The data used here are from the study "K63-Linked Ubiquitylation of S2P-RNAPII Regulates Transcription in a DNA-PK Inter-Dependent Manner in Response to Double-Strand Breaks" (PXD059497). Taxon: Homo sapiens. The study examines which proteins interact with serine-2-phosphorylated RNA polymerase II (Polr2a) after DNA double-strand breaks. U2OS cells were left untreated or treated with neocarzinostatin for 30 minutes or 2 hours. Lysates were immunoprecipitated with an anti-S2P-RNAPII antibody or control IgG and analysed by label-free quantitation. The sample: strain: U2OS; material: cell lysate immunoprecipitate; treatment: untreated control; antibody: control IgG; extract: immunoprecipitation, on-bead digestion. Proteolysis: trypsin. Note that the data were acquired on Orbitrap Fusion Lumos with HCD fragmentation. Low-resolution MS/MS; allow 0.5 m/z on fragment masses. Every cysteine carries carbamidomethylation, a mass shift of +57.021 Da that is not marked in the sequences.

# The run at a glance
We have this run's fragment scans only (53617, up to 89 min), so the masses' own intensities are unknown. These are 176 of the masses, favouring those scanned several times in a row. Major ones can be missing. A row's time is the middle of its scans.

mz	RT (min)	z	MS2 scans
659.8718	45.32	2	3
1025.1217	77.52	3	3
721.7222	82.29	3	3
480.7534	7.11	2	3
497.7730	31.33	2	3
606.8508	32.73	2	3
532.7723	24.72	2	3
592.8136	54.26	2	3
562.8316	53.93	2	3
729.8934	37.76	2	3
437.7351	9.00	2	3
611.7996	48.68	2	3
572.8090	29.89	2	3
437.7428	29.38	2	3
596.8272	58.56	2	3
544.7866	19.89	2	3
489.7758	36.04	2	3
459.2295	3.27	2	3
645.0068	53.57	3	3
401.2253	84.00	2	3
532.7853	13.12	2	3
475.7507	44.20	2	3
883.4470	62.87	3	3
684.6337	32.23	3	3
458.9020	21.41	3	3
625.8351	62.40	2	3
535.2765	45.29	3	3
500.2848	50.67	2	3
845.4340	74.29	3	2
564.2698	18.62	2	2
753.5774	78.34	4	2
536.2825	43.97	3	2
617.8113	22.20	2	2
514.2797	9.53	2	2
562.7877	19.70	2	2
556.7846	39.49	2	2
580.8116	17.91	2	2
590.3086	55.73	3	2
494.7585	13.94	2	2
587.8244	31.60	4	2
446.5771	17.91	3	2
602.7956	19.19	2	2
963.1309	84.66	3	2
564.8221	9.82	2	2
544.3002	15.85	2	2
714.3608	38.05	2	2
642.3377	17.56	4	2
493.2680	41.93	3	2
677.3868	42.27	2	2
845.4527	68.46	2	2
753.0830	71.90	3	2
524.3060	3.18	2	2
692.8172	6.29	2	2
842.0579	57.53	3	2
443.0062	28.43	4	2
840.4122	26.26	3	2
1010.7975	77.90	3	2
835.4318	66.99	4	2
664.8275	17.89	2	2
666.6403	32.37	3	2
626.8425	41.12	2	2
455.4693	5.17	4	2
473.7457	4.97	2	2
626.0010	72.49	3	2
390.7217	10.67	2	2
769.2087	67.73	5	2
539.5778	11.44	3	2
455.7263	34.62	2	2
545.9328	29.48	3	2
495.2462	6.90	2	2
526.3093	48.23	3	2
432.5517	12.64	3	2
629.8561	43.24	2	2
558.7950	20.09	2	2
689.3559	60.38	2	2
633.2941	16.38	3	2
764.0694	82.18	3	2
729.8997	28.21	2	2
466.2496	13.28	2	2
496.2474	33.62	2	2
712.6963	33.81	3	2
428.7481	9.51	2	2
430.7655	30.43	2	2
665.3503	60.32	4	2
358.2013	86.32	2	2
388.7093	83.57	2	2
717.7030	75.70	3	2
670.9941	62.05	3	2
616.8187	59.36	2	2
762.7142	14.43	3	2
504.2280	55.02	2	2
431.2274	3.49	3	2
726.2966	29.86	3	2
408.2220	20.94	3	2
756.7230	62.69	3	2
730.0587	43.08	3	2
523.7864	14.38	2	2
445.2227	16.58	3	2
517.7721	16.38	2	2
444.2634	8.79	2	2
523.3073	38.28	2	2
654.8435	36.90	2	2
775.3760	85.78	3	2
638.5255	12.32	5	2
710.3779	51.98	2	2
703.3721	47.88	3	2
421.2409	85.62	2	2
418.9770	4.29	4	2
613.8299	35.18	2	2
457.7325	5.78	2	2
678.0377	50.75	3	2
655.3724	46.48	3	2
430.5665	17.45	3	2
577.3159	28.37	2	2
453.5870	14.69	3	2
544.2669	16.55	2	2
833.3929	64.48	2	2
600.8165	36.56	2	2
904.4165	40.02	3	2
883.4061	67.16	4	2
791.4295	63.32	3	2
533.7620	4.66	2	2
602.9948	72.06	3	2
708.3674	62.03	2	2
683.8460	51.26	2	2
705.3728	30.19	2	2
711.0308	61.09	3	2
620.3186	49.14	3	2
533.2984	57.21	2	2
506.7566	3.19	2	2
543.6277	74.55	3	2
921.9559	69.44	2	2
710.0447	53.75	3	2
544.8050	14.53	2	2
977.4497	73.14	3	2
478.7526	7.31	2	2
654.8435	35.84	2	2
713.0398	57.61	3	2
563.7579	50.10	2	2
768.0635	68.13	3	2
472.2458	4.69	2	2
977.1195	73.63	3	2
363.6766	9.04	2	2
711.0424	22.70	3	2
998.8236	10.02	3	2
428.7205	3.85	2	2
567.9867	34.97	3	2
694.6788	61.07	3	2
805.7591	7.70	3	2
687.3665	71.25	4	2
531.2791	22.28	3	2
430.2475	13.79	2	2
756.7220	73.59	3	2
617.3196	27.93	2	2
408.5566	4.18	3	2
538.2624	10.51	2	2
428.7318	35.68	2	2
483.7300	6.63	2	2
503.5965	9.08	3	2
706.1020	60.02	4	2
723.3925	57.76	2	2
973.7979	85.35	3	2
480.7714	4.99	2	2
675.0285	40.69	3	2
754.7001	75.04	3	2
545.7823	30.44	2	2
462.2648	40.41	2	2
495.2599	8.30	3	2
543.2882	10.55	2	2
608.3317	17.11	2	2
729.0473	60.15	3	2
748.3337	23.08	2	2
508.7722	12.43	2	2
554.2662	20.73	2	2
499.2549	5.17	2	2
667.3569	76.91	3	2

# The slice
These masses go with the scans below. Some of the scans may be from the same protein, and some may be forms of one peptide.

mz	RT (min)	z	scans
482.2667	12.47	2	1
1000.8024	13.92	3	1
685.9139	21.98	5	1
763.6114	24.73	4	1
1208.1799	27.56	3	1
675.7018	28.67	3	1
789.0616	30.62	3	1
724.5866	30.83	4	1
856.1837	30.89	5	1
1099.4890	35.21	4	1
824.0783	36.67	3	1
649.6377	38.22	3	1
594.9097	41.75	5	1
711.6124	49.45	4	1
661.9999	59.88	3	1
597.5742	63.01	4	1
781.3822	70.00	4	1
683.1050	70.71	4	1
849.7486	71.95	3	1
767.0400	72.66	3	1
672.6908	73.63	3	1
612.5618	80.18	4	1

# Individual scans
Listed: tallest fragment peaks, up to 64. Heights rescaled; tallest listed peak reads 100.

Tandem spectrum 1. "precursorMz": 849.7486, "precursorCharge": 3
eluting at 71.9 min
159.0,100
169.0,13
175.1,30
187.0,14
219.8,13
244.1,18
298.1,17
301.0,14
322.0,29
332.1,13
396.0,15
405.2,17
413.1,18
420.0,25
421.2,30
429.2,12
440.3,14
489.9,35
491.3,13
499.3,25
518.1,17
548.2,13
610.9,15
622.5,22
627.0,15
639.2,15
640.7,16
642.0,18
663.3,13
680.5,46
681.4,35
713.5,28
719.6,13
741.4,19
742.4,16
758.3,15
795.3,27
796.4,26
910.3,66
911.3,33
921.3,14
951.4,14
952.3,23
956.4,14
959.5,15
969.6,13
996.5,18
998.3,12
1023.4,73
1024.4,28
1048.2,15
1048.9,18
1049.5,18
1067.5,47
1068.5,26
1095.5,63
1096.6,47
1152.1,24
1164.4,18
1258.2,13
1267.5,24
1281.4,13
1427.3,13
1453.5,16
Call: LNEERVPGTVWNEIDDMQVFR
Estimated confidence: 99%
From: Disheveled-associated activator of morphogenesis 2 (DAAM2, Q86T65)
Assigned peaks: 159.0 -> immonium W, 1023.4 -> y8, 910.3 -> y7, 1095.5 -> b10, 1096.6 -> b10 M+1, 680.5 -> y5, 911.3 -> y7 M+1, 421.2 -> y3, 175.1 -> y1, 322.0 -> y2 or b5^2+, 1024.4 -> y8 M+1, 795.3 -> y6, 741.4 -> b6, 996.5 -> b9, 548.2 -> b10^2+

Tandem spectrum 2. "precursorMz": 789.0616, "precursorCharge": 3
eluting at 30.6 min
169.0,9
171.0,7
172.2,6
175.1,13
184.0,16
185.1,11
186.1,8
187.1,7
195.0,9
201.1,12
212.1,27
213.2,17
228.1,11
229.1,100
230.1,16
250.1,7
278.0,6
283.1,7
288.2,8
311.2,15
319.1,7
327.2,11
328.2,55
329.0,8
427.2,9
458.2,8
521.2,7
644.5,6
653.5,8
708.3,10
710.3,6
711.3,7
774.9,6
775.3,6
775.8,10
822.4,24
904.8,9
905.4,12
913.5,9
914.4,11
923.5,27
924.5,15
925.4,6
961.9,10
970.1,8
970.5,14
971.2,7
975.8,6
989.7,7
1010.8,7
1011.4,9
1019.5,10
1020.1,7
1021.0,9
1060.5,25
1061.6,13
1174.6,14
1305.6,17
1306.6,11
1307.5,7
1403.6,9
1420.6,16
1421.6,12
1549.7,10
Call: NNVVINYKDMNHTNSYGIIR
Estimated confidence: 99%
From: Pre-mRNA-processing-splicing factor 8 (PRPF8, Q6P2Q9)
Assigned peaks: 229.1 -> b2, 328.2 -> b3, 212.1 -> b2-17, 923.5 -> y8, 1060.5 -> y9 or b9, 822.4 -> y7, 1305.6 -> y11 or b11, 1420.6 -> y12, 924.5 -> y8 M+1, 311.2 -> y5^2+ or b3-17, 1174.6 -> y10, 175.1 -> y1, 905.4 -> y8-18, 1421.6 -> y12 M+1, 201.1 -> a2 or y3^2+, 708.3 -> y6, 1019.5 -> y17^2+, 427.2 -> b4, 913.5 -> y15^2+, 1403.6 -> y12-17, 458.2 -> y4, 970.1 -> y16^2+, 288.2 -> y2, 711.3 -> y12^2+, 775.3 -> y13^2+

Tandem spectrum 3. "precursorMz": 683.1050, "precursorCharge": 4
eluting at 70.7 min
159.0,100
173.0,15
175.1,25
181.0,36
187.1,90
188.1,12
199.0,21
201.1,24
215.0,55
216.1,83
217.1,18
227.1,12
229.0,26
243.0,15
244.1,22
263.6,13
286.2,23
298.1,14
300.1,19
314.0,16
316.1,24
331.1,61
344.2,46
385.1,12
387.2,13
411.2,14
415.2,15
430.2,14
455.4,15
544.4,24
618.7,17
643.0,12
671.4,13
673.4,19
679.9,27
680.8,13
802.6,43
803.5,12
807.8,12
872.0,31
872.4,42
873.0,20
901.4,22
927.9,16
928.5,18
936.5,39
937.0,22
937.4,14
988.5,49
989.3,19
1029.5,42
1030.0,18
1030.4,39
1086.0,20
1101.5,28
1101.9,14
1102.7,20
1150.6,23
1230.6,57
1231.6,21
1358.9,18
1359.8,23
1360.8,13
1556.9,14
Call: SQDVELWEGEVVKELSVEEQIKR
Estimated confidence: 99%
From: LIM domain and actin-binding protein 1 (LIMA1, Q9UHB6)
Assigned peaks: 159.0 -> immonium W, 216.1 -> b2, 331.1 -> b3, 1230.6 -> y10, 988.5 -> y8, 802.6 -> y6, 872.4 -> y15^2+, 936.5 -> y16^2+, 1101.5 -> y9, 679.9 -> y11^2+, 175.1 -> y1, 544.4 -> y4, 286.2 -> y2-17, 1150.6 -> y19^2+, 901.4 -> y7, 1231.6 -> y10 M+1, 199.0 -> b2-17, 1086.0 -> y18^2+, 673.4 -> y5, 1358.9 -> y11, 1030.0 -> y17^2+, 314.0 -> b3-17, 430.2 -> b4, 1556.9 -> y13, 803.5 -> y6 M+1

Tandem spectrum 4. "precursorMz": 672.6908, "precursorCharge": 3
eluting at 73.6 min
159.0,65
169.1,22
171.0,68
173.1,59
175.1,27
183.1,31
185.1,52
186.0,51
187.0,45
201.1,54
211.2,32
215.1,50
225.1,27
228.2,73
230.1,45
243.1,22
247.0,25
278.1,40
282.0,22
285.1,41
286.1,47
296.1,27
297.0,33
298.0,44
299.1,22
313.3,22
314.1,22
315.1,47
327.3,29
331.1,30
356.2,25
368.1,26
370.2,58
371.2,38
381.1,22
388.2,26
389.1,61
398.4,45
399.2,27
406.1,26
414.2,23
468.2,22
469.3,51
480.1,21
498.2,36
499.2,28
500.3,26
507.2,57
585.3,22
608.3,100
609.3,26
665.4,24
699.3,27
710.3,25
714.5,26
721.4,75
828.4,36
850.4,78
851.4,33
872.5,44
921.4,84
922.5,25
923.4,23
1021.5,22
Call: GLGGLVWQGQVAELTTQMK
Estimated confidence: 99%
From: Putative ribosome-binding factor A, mitochondrial (RBFA, Q8N0V3)
Assigned peaks: 608.3 -> y5, 921.4 -> y8, 850.4 -> y7, 721.4 -> y6, 228.2 -> b3, 171.0 -> b2, 159.0 -> immonium W, 507.2 -> y4, 285.1 -> b4, 278.1 -> y2, 851.4 -> y7 M+1, 406.1 -> y3, 388.2 -> y3-18, 609.3 -> y5 M+1, 922.5 -> y8 M+1, 665.4 -> b7-18

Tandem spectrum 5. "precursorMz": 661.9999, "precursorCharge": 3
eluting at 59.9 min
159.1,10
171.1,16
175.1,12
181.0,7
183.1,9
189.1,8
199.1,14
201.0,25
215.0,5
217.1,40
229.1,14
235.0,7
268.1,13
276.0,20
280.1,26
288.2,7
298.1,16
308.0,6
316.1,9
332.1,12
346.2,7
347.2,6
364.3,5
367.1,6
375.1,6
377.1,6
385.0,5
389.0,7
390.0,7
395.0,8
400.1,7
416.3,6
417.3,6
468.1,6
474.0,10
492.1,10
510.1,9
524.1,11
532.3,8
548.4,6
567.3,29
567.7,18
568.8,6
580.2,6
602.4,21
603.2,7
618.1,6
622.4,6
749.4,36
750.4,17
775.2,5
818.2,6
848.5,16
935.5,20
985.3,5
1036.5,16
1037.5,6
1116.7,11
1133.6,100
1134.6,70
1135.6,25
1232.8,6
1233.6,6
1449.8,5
Call: IDCFSEVPTSVFGEKLR
Estimated confidence: 99%
From: Nucleolar protein 56 (NOP56, O00567)
Assigned peaks: 1133.6 -> y10, 1134.6 -> y10 M+1, 749.4 -> y6, 567.3 -> y10^2+, 201.0 -> a2, 602.4 -> y5, 935.5 -> y8, 750.4 -> y6 M+1, 1036.5 -> y9, 848.5 -> y7, 229.1 -> b2, 175.1 -> y1, 346.2 -> y9^3+, 288.2 -> y2, 389.0 -> b3, 603.2 -> y5 M+1, 375.1 -> y6^2+, 1037.5 -> y9 M+1, 468.1 -> y8^2+, 1232.8 -> y11, 416.3 -> y3

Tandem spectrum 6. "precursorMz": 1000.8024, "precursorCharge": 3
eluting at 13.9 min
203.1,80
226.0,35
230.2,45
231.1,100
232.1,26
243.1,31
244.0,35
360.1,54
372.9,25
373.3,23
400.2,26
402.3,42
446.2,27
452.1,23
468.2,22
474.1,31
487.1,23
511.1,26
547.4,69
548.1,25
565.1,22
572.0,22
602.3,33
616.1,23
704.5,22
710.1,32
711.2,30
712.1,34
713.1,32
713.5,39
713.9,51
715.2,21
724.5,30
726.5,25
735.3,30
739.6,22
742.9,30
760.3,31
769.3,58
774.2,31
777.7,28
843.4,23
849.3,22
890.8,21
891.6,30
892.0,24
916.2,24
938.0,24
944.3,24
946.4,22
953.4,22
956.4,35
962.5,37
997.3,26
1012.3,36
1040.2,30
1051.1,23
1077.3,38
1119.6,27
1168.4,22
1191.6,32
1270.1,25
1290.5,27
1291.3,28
Call: TEENKIQHNGNCQLNEENLSTKTEAV
Estimated confidence: 99%
From: Splicing regulatory glutamine/lysine-rich protein 1 (SREK1, Q8WXA9)
Assigned peaks: 231.1 -> b2, 203.1 -> a2, 547.4 -> y5, 360.1 -> b3, 713.5 -> b12^2+, 1077.3 -> b18^2+, 962.5 -> y9, 602.3 -> b5, 474.1 -> b4, 724.5 -> y13^2+, 735.3 -> y7, 777.7 -> b13^2+, 446.2 -> a4, 843.4 -> b7 or y22^3+, 946.4 -> b16-18^2+, 890.8 -> b15^2+

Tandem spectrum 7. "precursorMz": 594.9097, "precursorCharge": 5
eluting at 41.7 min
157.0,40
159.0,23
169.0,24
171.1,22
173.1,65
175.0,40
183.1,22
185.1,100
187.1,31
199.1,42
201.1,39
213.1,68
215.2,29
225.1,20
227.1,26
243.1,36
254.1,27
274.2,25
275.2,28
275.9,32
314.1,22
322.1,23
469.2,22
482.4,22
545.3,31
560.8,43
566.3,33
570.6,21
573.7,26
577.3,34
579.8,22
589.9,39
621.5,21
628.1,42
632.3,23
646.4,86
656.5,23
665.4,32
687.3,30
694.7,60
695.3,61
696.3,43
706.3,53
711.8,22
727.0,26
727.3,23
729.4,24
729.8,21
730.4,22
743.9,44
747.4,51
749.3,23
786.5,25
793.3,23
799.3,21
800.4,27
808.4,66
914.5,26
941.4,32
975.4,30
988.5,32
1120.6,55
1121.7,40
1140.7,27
Call: KVWYESPSLGSHSTYKPSKLEFLMR
Estimated confidence: 99%
From: Putative ribosome-binding factor A, mitochondrial (RBFA, Q8N0V3)
Assigned peaks: 808.4 -> y6, 695.3 -> y5, 694.7 -> y18^3+, 1120.6 -> y9, 706.3 -> b5, 560.8 -> y9^2+, 1121.7 -> y9 M+1, 175.0 -> y1, 577.3 -> b4, 566.3 -> y4, 941.4 -> y16^2+, 665.4 -> y17^3+, 800.4 -> y13^2+, 727.0 -> y19^3+, 159.0 -> immonium W, 793.3 -> b6, 579.8 -> y14^3+, 729.8 -> b13^2+

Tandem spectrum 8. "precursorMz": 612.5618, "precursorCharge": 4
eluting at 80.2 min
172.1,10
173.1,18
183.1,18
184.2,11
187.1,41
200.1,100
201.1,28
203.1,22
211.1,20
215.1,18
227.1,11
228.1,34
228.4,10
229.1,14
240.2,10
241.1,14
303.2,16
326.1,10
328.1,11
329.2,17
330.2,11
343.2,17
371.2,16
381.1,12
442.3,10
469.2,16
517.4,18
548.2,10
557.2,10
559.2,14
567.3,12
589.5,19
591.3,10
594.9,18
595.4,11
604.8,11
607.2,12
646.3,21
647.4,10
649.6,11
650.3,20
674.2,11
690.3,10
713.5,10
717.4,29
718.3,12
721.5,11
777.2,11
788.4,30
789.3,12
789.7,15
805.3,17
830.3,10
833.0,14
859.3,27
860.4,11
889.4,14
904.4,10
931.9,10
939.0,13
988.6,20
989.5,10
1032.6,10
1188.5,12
Call: NLDVMKEAMVQAEEAAAEITRK
Estimated confidence: 99%
From: Nucleolar protein 56 (NOP56, O00567)
Assigned peaks: 200.1 -> a2, 228.1 -> b2, 788.4 -> y7, 717.4 -> y6, 859.3 -> y8, 646.3 -> y5, 988.6 -> y9, 594.9 -> y11^2+, 517.4 -> y4, 343.2 -> b3, 303.2 -> y2, 559.2 -> y10^2+, 789.3 -> y7 M+1, 1188.5 -> y11, 718.3 -> y6 M+1, 860.4 -> y8 M+1, 989.5 -> y9 M+1, 442.3 -> b4, 647.4 -> y5 M+1, 326.1 -> b3-17, 830.3 -> b15^2+ or b7

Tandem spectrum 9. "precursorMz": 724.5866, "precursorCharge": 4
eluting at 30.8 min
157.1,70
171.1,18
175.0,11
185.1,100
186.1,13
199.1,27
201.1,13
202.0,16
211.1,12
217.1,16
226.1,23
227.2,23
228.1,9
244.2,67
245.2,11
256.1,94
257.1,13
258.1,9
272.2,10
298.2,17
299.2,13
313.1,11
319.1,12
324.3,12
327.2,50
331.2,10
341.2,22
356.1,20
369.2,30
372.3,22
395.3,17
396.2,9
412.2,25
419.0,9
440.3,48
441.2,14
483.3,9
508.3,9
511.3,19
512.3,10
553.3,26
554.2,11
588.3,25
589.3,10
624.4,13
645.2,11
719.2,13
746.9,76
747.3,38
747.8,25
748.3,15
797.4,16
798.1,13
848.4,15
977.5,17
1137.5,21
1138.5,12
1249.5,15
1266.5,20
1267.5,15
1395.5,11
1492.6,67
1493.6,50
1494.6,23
Call: LAALALASSENSSSTPEECEEMSEKPK
Estimated confidence: 99%
From: Nucleolar protein 56 (NOP56, O00567)
Assigned peaks: 185.1 -> b2, 256.1 -> b3, 746.9 -> y12^2+, 157.1 -> a2, 1492.6 -> y12, 244.2 -> y2, 1493.6 -> y12 M+1, 440.3 -> b5, 369.2 -> b4, 553.3 -> b6, 588.3 -> y5, 226.1 -> y2-18, 372.3 -> y3, 1137.5 -> y9, 1266.5 -> y10, 977.5 -> y8, 797.4 -> y13^2+, 1249.5 -> y10-17, 848.4 -> y7, 1267.5 -> y10 M+1, 441.2 -> b5 M+1, 719.2 -> y6, 624.4 -> b7, 1138.5 -> y9 M+1, 554.2 -> b6 M+1, 1395.5 -> y11, 589.3 -> y5 M+1, 483.3 -> y4-18

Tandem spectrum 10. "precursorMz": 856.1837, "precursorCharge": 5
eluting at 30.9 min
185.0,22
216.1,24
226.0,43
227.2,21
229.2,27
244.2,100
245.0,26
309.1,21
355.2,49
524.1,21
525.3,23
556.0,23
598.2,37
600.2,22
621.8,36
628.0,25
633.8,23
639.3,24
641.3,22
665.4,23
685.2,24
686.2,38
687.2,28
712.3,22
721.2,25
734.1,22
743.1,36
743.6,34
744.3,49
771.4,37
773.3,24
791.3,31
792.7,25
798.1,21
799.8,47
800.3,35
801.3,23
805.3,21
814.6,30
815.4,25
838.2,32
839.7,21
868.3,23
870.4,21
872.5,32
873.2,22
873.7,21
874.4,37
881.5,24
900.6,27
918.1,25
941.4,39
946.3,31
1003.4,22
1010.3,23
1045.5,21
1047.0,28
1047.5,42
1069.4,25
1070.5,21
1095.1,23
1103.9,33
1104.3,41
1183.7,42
Call: SKEGHSLEMENENLVENGADSDEDDN[Deamidated]SFLKQQSPQEPK at M+1
Estimated confidence: 55%
Competing matches: SKEGHSLEMENENLVENGADSDEDDNSFLKQQSPQEPK at M+2 10%; SKEGHSLEMENENLVENGADSDEDDNSFLKQQ[Deamidated]SPQEPK at M+1 10%
The extra dalton could be deamidation or an isotope peak.
From: LIM domain and actin-binding protein 1 (LIMA1, Q9UHB6), if the peptide is right
Assigned peaks for the first candidate: 244.2 -> y2, 799.8 -> b14^2+, 226.0 -> y2-18, 1104.3 -> y19^2+, 941.4 -> y8, 686.2 -> b12^2+, 598.2 -> y5, 621.8 -> b11^2+, 743.6 -> b13^2+, 1047.0 -> y18^2+, 1069.4 -> y9, 685.2 -> y6, 216.1 -> b2, 881.5 -> y15^2+, 665.4 -> y11^2+, 868.3 -> b8, 1003.4 -> y17^2+, 1070.5 -> y9 M+1

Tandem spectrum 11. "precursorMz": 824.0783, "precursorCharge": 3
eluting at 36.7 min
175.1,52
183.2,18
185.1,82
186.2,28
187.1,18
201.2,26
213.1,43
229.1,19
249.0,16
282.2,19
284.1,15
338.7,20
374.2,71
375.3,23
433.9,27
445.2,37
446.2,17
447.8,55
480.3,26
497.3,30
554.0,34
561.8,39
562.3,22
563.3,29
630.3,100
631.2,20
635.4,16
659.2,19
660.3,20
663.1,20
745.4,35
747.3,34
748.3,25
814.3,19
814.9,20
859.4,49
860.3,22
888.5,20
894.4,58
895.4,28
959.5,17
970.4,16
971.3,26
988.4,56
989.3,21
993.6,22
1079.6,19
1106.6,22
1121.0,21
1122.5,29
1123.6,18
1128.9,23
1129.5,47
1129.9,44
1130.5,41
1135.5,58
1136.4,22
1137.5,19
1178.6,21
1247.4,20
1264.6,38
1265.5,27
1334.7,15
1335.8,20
Call: LVPGRHDIAFVEFENDGQAGAAR at M+1
Estimated confidence: 85%
From: U2 small nuclear ribonucleoprotein B'' (SNRPB2, P08579)
Assigned peaks: 630.3 -> y7, 185.1 -> a2, 374.2 -> y4, 1135.5 -> y11, 988.4 -> y10, 175.1 -> y1, 859.4 -> y9, 1129.5 -> y21^2+, 213.1 -> b2, 1264.6 -> y12, 445.2 -> y5, 745.4 -> y8, 554.0 -> b10^2+, 1265.5 -> y12 M+1, 480.3 -> b9^2+, 375.3 -> y4 M+1, 1136.4 -> y11 M+1, 1106.6 -> b10, 860.3 -> y9 M+1, 1178.6 -> y22^2+, 989.3 -> y10 M+1, 660.3 -> b6, 888.5 -> b8, 631.2 -> y7 M+1, 229.1 -> y2-17, 282.2 -> a3, 959.5 -> b9, 970.4 -> y10-18, 1334.7 -> b12

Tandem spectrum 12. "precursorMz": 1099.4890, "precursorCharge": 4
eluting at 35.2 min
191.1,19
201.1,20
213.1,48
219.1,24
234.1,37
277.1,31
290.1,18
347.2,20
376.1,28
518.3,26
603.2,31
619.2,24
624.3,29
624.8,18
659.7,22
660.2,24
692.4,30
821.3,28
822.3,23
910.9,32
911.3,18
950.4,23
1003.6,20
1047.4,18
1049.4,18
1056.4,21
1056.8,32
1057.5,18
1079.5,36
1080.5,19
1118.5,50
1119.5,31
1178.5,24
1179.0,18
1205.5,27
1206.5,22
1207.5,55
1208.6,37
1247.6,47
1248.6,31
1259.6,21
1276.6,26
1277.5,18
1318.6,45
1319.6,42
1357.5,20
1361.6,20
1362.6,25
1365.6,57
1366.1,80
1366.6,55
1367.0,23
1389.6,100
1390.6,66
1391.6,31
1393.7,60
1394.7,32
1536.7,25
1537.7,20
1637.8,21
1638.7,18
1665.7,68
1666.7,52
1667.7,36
Call: LSSDLTRETDEAAFEPDYNESDSESNVSVKEEESSGNISK
Estimated confidence: 99%
From: E3 ubiquitin-protein ligase RBBP6 (RBBP6, Q7Z6E9)
Assigned peaks: 1389.6 -> b13, 1366.1 -> y25^2+, 1665.7 -> b15, 1390.6 -> b13 M+1, 1393.7 -> y13, 1207.5 -> y11, 1666.7 -> b15 M+1, 1118.5 -> b10, 1247.6 -> b11, 1318.6 -> b12, 1319.6 -> b12 M+1, 234.1 -> y2, 1208.6 -> y11 M+1, 1079.5 -> y10, 1394.7 -> y13 M+1, 1056.8 -> y20^2+, 910.9 -> y25^3+, 1248.6 -> b11 M+1, 1119.5 -> b10 M+1, 692.4 -> y7, 624.3 -> b11^2+, 821.3 -> y8, 518.3 -> y5, 1536.7 -> b14, 1178.5 -> y22^2+, 950.4 -> y9, 659.7 -> b12^2+, 1637.8 -> a15, 1259.6 -> y23^2+, 201.1 -> b2, 1003.6 -> b9, 347.2 -> y3, 1537.7 -> b14 M+1, 1080.5 -> y10 M+1

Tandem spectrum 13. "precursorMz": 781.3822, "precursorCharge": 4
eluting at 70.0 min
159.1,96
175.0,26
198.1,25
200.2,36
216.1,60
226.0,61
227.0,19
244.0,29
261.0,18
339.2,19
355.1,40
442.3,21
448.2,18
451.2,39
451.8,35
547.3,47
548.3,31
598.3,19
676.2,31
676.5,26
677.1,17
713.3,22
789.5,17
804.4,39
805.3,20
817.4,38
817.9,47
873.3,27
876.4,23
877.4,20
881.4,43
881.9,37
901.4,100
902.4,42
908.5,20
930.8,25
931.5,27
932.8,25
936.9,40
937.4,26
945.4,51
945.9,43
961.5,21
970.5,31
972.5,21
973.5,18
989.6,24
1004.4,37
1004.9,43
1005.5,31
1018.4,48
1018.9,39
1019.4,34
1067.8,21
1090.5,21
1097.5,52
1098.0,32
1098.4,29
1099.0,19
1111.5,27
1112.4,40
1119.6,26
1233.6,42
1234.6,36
Call: TNIIRDYLEDQQGGREFWPQEVWSR
Estimated confidence: 99%
From: Squalene synthase (FDFT1, P37268)
Assigned peaks: 901.4 -> y7, 159.1 -> immonium W, 216.1 -> b2, 1018.4 -> b17^2+, 817.9 -> y13^2+, 547.3 -> y4, 945.9 -> y15^2+, 881.4 -> y14^2+, 1233.6 -> b10, 902.4 -> y7 M+1, 804.4 -> y6, 451.2 -> y7^2+, 1234.6 -> y9, 676.2 -> y5, 1111.5 -> b18^2+, 175.0 -> y1, 198.1 -> b2-18, 989.6 -> b8, 876.4 -> b7, 713.3 -> b6, 972.5 -> b8-17, 1067.8 -> y17^2+, 961.5 -> a8, 442.3 -> b4, 805.3 -> y6 M+1, 598.3 -> b5, 448.2 -> y3

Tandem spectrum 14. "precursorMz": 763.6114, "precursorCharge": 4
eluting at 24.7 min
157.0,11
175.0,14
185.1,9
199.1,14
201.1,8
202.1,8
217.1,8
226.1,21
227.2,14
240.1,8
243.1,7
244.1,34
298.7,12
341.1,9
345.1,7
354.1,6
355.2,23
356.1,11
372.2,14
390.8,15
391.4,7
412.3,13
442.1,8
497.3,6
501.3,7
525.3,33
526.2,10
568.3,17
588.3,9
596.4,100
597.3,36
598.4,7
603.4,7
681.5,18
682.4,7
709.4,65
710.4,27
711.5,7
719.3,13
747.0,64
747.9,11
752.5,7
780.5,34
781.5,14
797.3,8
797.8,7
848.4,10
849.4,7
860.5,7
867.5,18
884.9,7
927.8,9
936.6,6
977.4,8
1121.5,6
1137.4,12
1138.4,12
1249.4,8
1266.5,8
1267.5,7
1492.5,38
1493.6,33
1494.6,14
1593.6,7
Against scan 9, the neutral mass is about 156.10 Da heavier. Recurring here: scan 9's y6, y7, y8, y9, y10, y12, y12^2+ and y13^2+. Shifted by that mass: that scan's b2 to 341.1 (b3 here), b3 to 412.3 (b4 here), b4 to 525.3 (b5 here), b5 to 596.4 (b6 here), b6 to 709.4 (b7 here).
Call: RLAALALASSENSSSTPEECEEMSEKPK
Estimated confidence: 99%
From: Nucleolar protein 56 (NOP56, O00567)
Assigned peaks: 596.4 -> b6, 709.4 -> b7, 747.0 -> y12^2+, 1492.5 -> y12, 597.3 -> b6 M+1, 780.5 -> b8 or b16^2+, 244.1 -> y2, 525.3 -> b5, 1493.6 -> y12 M+1, 710.4 -> b7 M+1, 355.2 -> y3-17 or b7^2+, 226.1 -> y2-18, 867.5 -> b9, 681.5 -> a7, 568.3 -> a6, 390.8 -> b8^2+, 372.2 -> y3, 719.3 -> y6, 412.3 -> b4, 298.7 -> b6^2+, 1137.4 -> y9, 848.4 -> y7, 526.2 -> b5 M+1, 588.3 -> y5, 927.8 -> y16^2+, 341.1 -> b3, 797.3 -> y13^2+, 977.4 -> y8, 1249.4 -> y10-17, 1266.5 -> y10, 1267.5 -> y10 M+1, 501.3 -> y4, 752.5 -> a8, 1593.6 -> y13, 497.3 -> a5, 936.6 -> b10-18

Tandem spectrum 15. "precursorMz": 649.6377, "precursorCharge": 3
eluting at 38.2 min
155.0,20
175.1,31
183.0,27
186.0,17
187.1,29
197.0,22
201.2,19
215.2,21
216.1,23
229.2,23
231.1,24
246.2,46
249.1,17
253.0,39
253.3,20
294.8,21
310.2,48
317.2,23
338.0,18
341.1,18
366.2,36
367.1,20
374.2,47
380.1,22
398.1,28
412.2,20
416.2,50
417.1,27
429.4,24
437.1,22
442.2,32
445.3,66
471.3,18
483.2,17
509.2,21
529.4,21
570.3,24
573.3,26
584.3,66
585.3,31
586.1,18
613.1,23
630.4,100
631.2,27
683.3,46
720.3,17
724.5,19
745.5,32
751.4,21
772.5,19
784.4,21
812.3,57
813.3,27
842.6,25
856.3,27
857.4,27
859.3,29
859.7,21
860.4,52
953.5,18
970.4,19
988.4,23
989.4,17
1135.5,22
Call: HDIAFVEFENDGQAGAAR
Estimated confidence: 99%
From: U2 small nuclear ribonucleoprotein B'' (SNRPB2, P08579)
Assigned peaks: 630.4 -> y7, 445.3 -> y5, 584.3 -> b5, 812.3 -> b7, 374.2 -> y4, 683.3 -> b6, 246.2 -> y2, 253.0 -> b2, 366.2 -> b3, 745.5 -> y8, 175.1 -> y1, 585.3 -> b5 M+1, 859.3 -> y9, 813.3 -> b7 M+1, 631.2 -> y7 M+1, 573.3 -> y6, 988.4 -> y10, 317.2 -> y3, 437.1 -> b4, 1135.5 -> y11, 784.4 -> a7, 970.4 -> y10-18, 989.4 -> y10 M+1

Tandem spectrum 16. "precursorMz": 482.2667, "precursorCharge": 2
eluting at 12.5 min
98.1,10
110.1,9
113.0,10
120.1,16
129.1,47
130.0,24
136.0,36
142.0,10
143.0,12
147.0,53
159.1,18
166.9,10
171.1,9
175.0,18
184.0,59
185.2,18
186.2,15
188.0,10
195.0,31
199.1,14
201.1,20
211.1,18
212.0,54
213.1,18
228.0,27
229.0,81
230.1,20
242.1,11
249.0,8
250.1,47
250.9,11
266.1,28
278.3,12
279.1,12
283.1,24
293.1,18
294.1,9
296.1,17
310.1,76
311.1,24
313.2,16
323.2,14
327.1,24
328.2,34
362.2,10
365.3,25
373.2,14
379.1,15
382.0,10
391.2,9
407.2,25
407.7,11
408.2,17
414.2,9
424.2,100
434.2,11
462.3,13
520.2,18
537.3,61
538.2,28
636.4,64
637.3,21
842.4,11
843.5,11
Call: NNVVINYK
Estimated confidence: 99%
From: Pre-mRNA-processing-splicing factor 8 (PRPF8, Q6P2Q9)
Assigned peaks: 424.2 -> y3, 229.0 -> b2, 310.1 -> y2, 636.4 -> y5, 537.3 -> y4, 212.0 -> b2-17, 147.0 -> y1, 129.1 -> y1-18, 136.0 -> immonium Y, 328.2 -> b3, 538.2 -> y4 M+1, 407.2 -> y3-17, 201.1 -> a2, 520.2 -> y4-17, 293.1 -> y2-17, 211.1 -> b2-18

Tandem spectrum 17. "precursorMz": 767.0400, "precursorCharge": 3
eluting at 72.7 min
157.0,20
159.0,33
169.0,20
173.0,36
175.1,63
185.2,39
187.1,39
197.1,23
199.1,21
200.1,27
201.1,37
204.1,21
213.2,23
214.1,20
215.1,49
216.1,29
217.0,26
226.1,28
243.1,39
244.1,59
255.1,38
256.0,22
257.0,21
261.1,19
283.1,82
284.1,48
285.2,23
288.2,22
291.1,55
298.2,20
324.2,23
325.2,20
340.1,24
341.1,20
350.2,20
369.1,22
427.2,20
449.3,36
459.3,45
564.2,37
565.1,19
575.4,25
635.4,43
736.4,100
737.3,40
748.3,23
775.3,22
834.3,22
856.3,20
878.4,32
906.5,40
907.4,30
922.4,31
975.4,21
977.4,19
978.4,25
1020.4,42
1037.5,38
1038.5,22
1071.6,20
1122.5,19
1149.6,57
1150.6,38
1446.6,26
Call: unassigned

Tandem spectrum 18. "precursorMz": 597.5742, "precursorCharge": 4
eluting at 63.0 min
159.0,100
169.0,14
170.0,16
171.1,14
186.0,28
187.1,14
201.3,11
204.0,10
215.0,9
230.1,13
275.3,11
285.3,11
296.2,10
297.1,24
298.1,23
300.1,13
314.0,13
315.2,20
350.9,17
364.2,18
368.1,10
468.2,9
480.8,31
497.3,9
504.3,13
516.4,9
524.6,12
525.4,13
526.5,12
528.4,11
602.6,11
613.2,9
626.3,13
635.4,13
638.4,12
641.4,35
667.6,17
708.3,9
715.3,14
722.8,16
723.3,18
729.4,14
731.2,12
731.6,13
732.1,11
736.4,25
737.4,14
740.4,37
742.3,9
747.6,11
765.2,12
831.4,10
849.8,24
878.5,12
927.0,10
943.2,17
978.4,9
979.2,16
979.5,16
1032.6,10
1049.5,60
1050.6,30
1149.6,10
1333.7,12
Call: DKGLGGLVWQGQVAELTTQMKK
Estimated confidence: 99%
From: Putative ribosome-binding factor A, mitochondrial (RBFA, Q8N0V3)
Assigned peaks: 159.0 -> immonium W, 1049.5 -> y9, 740.4 -> b8, 641.4 -> b7, 1050.6 -> y9 M+1, 736.4 -> y6, 667.6 -> y12^2+, 737.4 -> y6 M+1, 635.4 -> y5, 731.6 -> y13^2+, 525.4 -> y9^2+, 1333.7 -> y12, 275.3 -> y2, 1032.6 -> y9-17

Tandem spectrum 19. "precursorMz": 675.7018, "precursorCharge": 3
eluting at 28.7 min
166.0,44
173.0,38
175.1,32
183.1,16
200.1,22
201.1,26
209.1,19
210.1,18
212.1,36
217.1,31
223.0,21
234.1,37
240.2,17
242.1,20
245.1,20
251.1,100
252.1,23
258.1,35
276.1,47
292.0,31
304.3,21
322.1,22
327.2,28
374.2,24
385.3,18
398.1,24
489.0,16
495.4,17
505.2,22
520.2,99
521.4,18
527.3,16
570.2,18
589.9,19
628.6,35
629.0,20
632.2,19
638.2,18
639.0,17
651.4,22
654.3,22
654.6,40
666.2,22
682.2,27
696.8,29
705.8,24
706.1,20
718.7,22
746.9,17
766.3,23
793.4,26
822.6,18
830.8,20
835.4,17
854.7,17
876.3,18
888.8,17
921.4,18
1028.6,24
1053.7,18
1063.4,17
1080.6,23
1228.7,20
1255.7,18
Call: unidentified

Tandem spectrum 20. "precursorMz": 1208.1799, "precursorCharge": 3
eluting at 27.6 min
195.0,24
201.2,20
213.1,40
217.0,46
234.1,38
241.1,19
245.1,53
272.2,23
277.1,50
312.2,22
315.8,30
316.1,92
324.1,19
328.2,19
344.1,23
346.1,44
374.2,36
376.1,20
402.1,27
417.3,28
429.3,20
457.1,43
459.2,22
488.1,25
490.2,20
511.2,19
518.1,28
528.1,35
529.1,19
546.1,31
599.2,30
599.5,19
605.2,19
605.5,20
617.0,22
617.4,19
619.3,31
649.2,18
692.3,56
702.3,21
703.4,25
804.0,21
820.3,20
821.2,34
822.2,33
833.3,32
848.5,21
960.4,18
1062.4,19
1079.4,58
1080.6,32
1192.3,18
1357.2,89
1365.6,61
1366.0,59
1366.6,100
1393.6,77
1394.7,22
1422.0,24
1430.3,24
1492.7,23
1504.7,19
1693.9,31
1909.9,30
Relative to scan 12, this peptide measures about 772.41 Da lighter. The peaks in common include scan 12's y2, y7, y8, y10 and y13. Shifted by that mass: that scan's b10 to 346.1 (b3 here), b12 to 546.1 (b5 here).
Call: ETDEAAFEPDYNESDSESNVSVKEEESSGNISK
Estimated confidence: 99%
From: E3 ubiquitin-protein ligase RBBP6 (RBBP6, Q7Z6E9)
Assigned peaks: 1393.6 -> y13, 1365.6 -> y25^2+, 1079.4 -> y10, 692.3 -> y7, 346.1 -> b3, 457.1 -> b4-18, 213.1 -> b2-18, 234.1 -> y2, 528.1 -> b5-18, 821.2 -> y8, 1080.6 -> y10 M+1, 546.1 -> b5, 1693.9 -> y16, 599.2 -> b6-18, 1909.9 -> y18, 518.1 -> y5 or a5, 1430.3 -> y26^2+, 1492.7 -> y14, 1394.7 -> y13 M+1, 804.0 -> y15^2+, 605.2 -> y6, 1062.4 -> y10-17

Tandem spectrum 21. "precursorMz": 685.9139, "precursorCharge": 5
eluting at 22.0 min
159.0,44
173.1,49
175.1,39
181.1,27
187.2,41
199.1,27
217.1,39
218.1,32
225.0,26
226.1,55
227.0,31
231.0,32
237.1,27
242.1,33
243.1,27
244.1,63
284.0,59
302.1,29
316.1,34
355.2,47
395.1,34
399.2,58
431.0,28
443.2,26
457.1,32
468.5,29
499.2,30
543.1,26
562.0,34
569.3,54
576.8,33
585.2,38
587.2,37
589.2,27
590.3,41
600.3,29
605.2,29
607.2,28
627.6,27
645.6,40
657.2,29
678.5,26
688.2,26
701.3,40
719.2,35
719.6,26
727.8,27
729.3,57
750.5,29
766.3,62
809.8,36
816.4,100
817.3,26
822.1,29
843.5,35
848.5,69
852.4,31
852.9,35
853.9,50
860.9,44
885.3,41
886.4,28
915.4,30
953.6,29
Call: LKSEFNEPGEDFTEVHQNWNAHSSASEHAK
Estimated confidence: 99%
From: H/ACA ribonucleoprotein complex non-core subunit NAF1 (NAF1, Q96HR8)
Assigned peaks: 816.4 -> y8, 848.5 -> b7, 729.3 -> y7, 355.2 -> y3, 159.0 -> immonium W, 242.1 -> b2, 852.4 -> y15^2+, 605.2 -> b5, 953.6 -> y9, 678.5 -> y18^3+, 817.3 -> y8 M+1

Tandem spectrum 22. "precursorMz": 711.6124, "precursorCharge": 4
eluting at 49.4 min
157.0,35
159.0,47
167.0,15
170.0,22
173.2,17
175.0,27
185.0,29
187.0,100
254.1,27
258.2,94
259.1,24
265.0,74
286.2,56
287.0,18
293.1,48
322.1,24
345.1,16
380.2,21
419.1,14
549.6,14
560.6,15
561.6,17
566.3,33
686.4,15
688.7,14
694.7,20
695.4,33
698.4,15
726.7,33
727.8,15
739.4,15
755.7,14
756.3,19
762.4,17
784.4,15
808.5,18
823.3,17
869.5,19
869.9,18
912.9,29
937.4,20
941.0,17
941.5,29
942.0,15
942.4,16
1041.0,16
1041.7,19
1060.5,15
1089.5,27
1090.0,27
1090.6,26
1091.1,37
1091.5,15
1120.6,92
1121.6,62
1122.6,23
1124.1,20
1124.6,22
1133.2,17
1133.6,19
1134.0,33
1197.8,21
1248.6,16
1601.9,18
Call: VWYESPSLGSHSTYKPSKLEFLMR at M+1
Estimated confidence: 99%
From: Putative ribosome-binding factor A, mitochondrial (RBFA, Q8N0V3)
Assigned peaks: 258.2 -> a2, 1120.6 -> y9, 1121.6 -> y9 M+1, 286.2 -> b2, 159.0 -> immonium W, 566.3 -> y4, 726.7 -> y19^3+, 695.4 -> y5, 941.5 -> y16^2+, 912.9 -> y15^2+, 1090.0 -> y19^2+, 1197.8 -> y21^2+, 1124.1 -> y20-18^2+, 694.7 -> y18^3+, 1133.6 -> y20^2+, 869.5 -> y14^2+, 808.5 -> y6, 762.4 -> b6, 1248.6 -> y10, 1041.0 -> y18^2+, 755.7 -> y20^3+

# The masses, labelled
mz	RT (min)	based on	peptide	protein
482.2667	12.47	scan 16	NNVVINYK	PRPF8
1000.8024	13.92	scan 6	TEENKIQHNGNCQLNEENLSTKTEAV	SREK1
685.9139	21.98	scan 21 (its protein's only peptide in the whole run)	LKSEFNEPGEDFTEVHQNWNAHSSASEHAK	NAF1 (rests on one peptide)
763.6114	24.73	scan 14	RLAALALASSENSSSTPEECEEMSEKPK	NOP56
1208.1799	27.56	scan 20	ETDEAAFEPDYNESDSESNVSVKEEESSGNISK	RBBP6
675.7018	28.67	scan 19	unknown	-
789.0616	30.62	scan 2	NNVVINYKDMNHTNSYGIIR	PRPF8
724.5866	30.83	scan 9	LAALALASSENSSSTPEECEEMSEKPK	NOP56
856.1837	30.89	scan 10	SKEGHSLEMENENLVENGADSDEDDN[Deamidated]SFLKQQSPQEPK at M+1 (uncertain)	LIMA1, if the peptide is right
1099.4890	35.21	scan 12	LSSDLTRETDEAAFEPDYNESDSESNVSVKEEESSGNISK	RBBP6
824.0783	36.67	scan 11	LVPGRHDIAFVEFENDGQAGAAR at M+1	SNRPB2
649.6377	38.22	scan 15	HDIAFVEFENDGQAGAAR	SNRPB2
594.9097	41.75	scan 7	KVWYESPSLGSHSTYKPSKLEFLMR	RBFA
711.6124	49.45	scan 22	VWYESPSLGSHSTYKPSKLEFLMR at M+1	RBFA
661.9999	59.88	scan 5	IDCFSEVPTSVFGEKLR	NOP56
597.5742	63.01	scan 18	DKGLGGLVWQGQVAELTTQMKK	RBFA
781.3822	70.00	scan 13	TNIIRDYLEDQQGGREFWPQEVWSR	FDFT1
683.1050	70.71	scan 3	SQDVELWEGEVVKELSVEEQIKR	LIMA1
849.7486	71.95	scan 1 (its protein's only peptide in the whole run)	LNEERVPGTVWNEIDDMQVFR	DAAM2 (rests on one peptide)
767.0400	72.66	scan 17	unknown	-
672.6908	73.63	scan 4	GLGGLVWQGQVAELTTQMK	RBFA
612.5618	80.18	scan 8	NLDVMKEAMVQAEEAAAEITRK	NOP56

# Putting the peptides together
- Scans 2 and 16: 2 peptides of Pre-mRNA-processing-splicing factor 8 (PRPF8, Q6P2Q9). These scans cover residues 1013-1032 of its 2335 residues.
- Scans 4, 7, 18 and 22: 4 peptides of Putative ribosome-binding factor A, mitochondrial (RBFA, Q8N0V3). These scans cover residues 55-79 and 256-277 of its 343 residues.
- Scans 5, 8, 9 and 14: 4 peptides of Nucleolar protein 56 (NOP56, O00567). These scans cover residues 382-398, 417-438 and 453-480 of its 594 residues.
- Scans 11 and 15: 2 peptides of U2 small nuclear ribonucleoprotein B'' (SNRPB2, P08579). These scans cover residues 182-204 of its 225 residues.
- Scans 12 and 20: 2 peptides of E3 ubiquitin-protein ligase RBBP6 (RBBP6, Q7Z6E9). These scans cover residues 1624-1663 of its 1792 residues.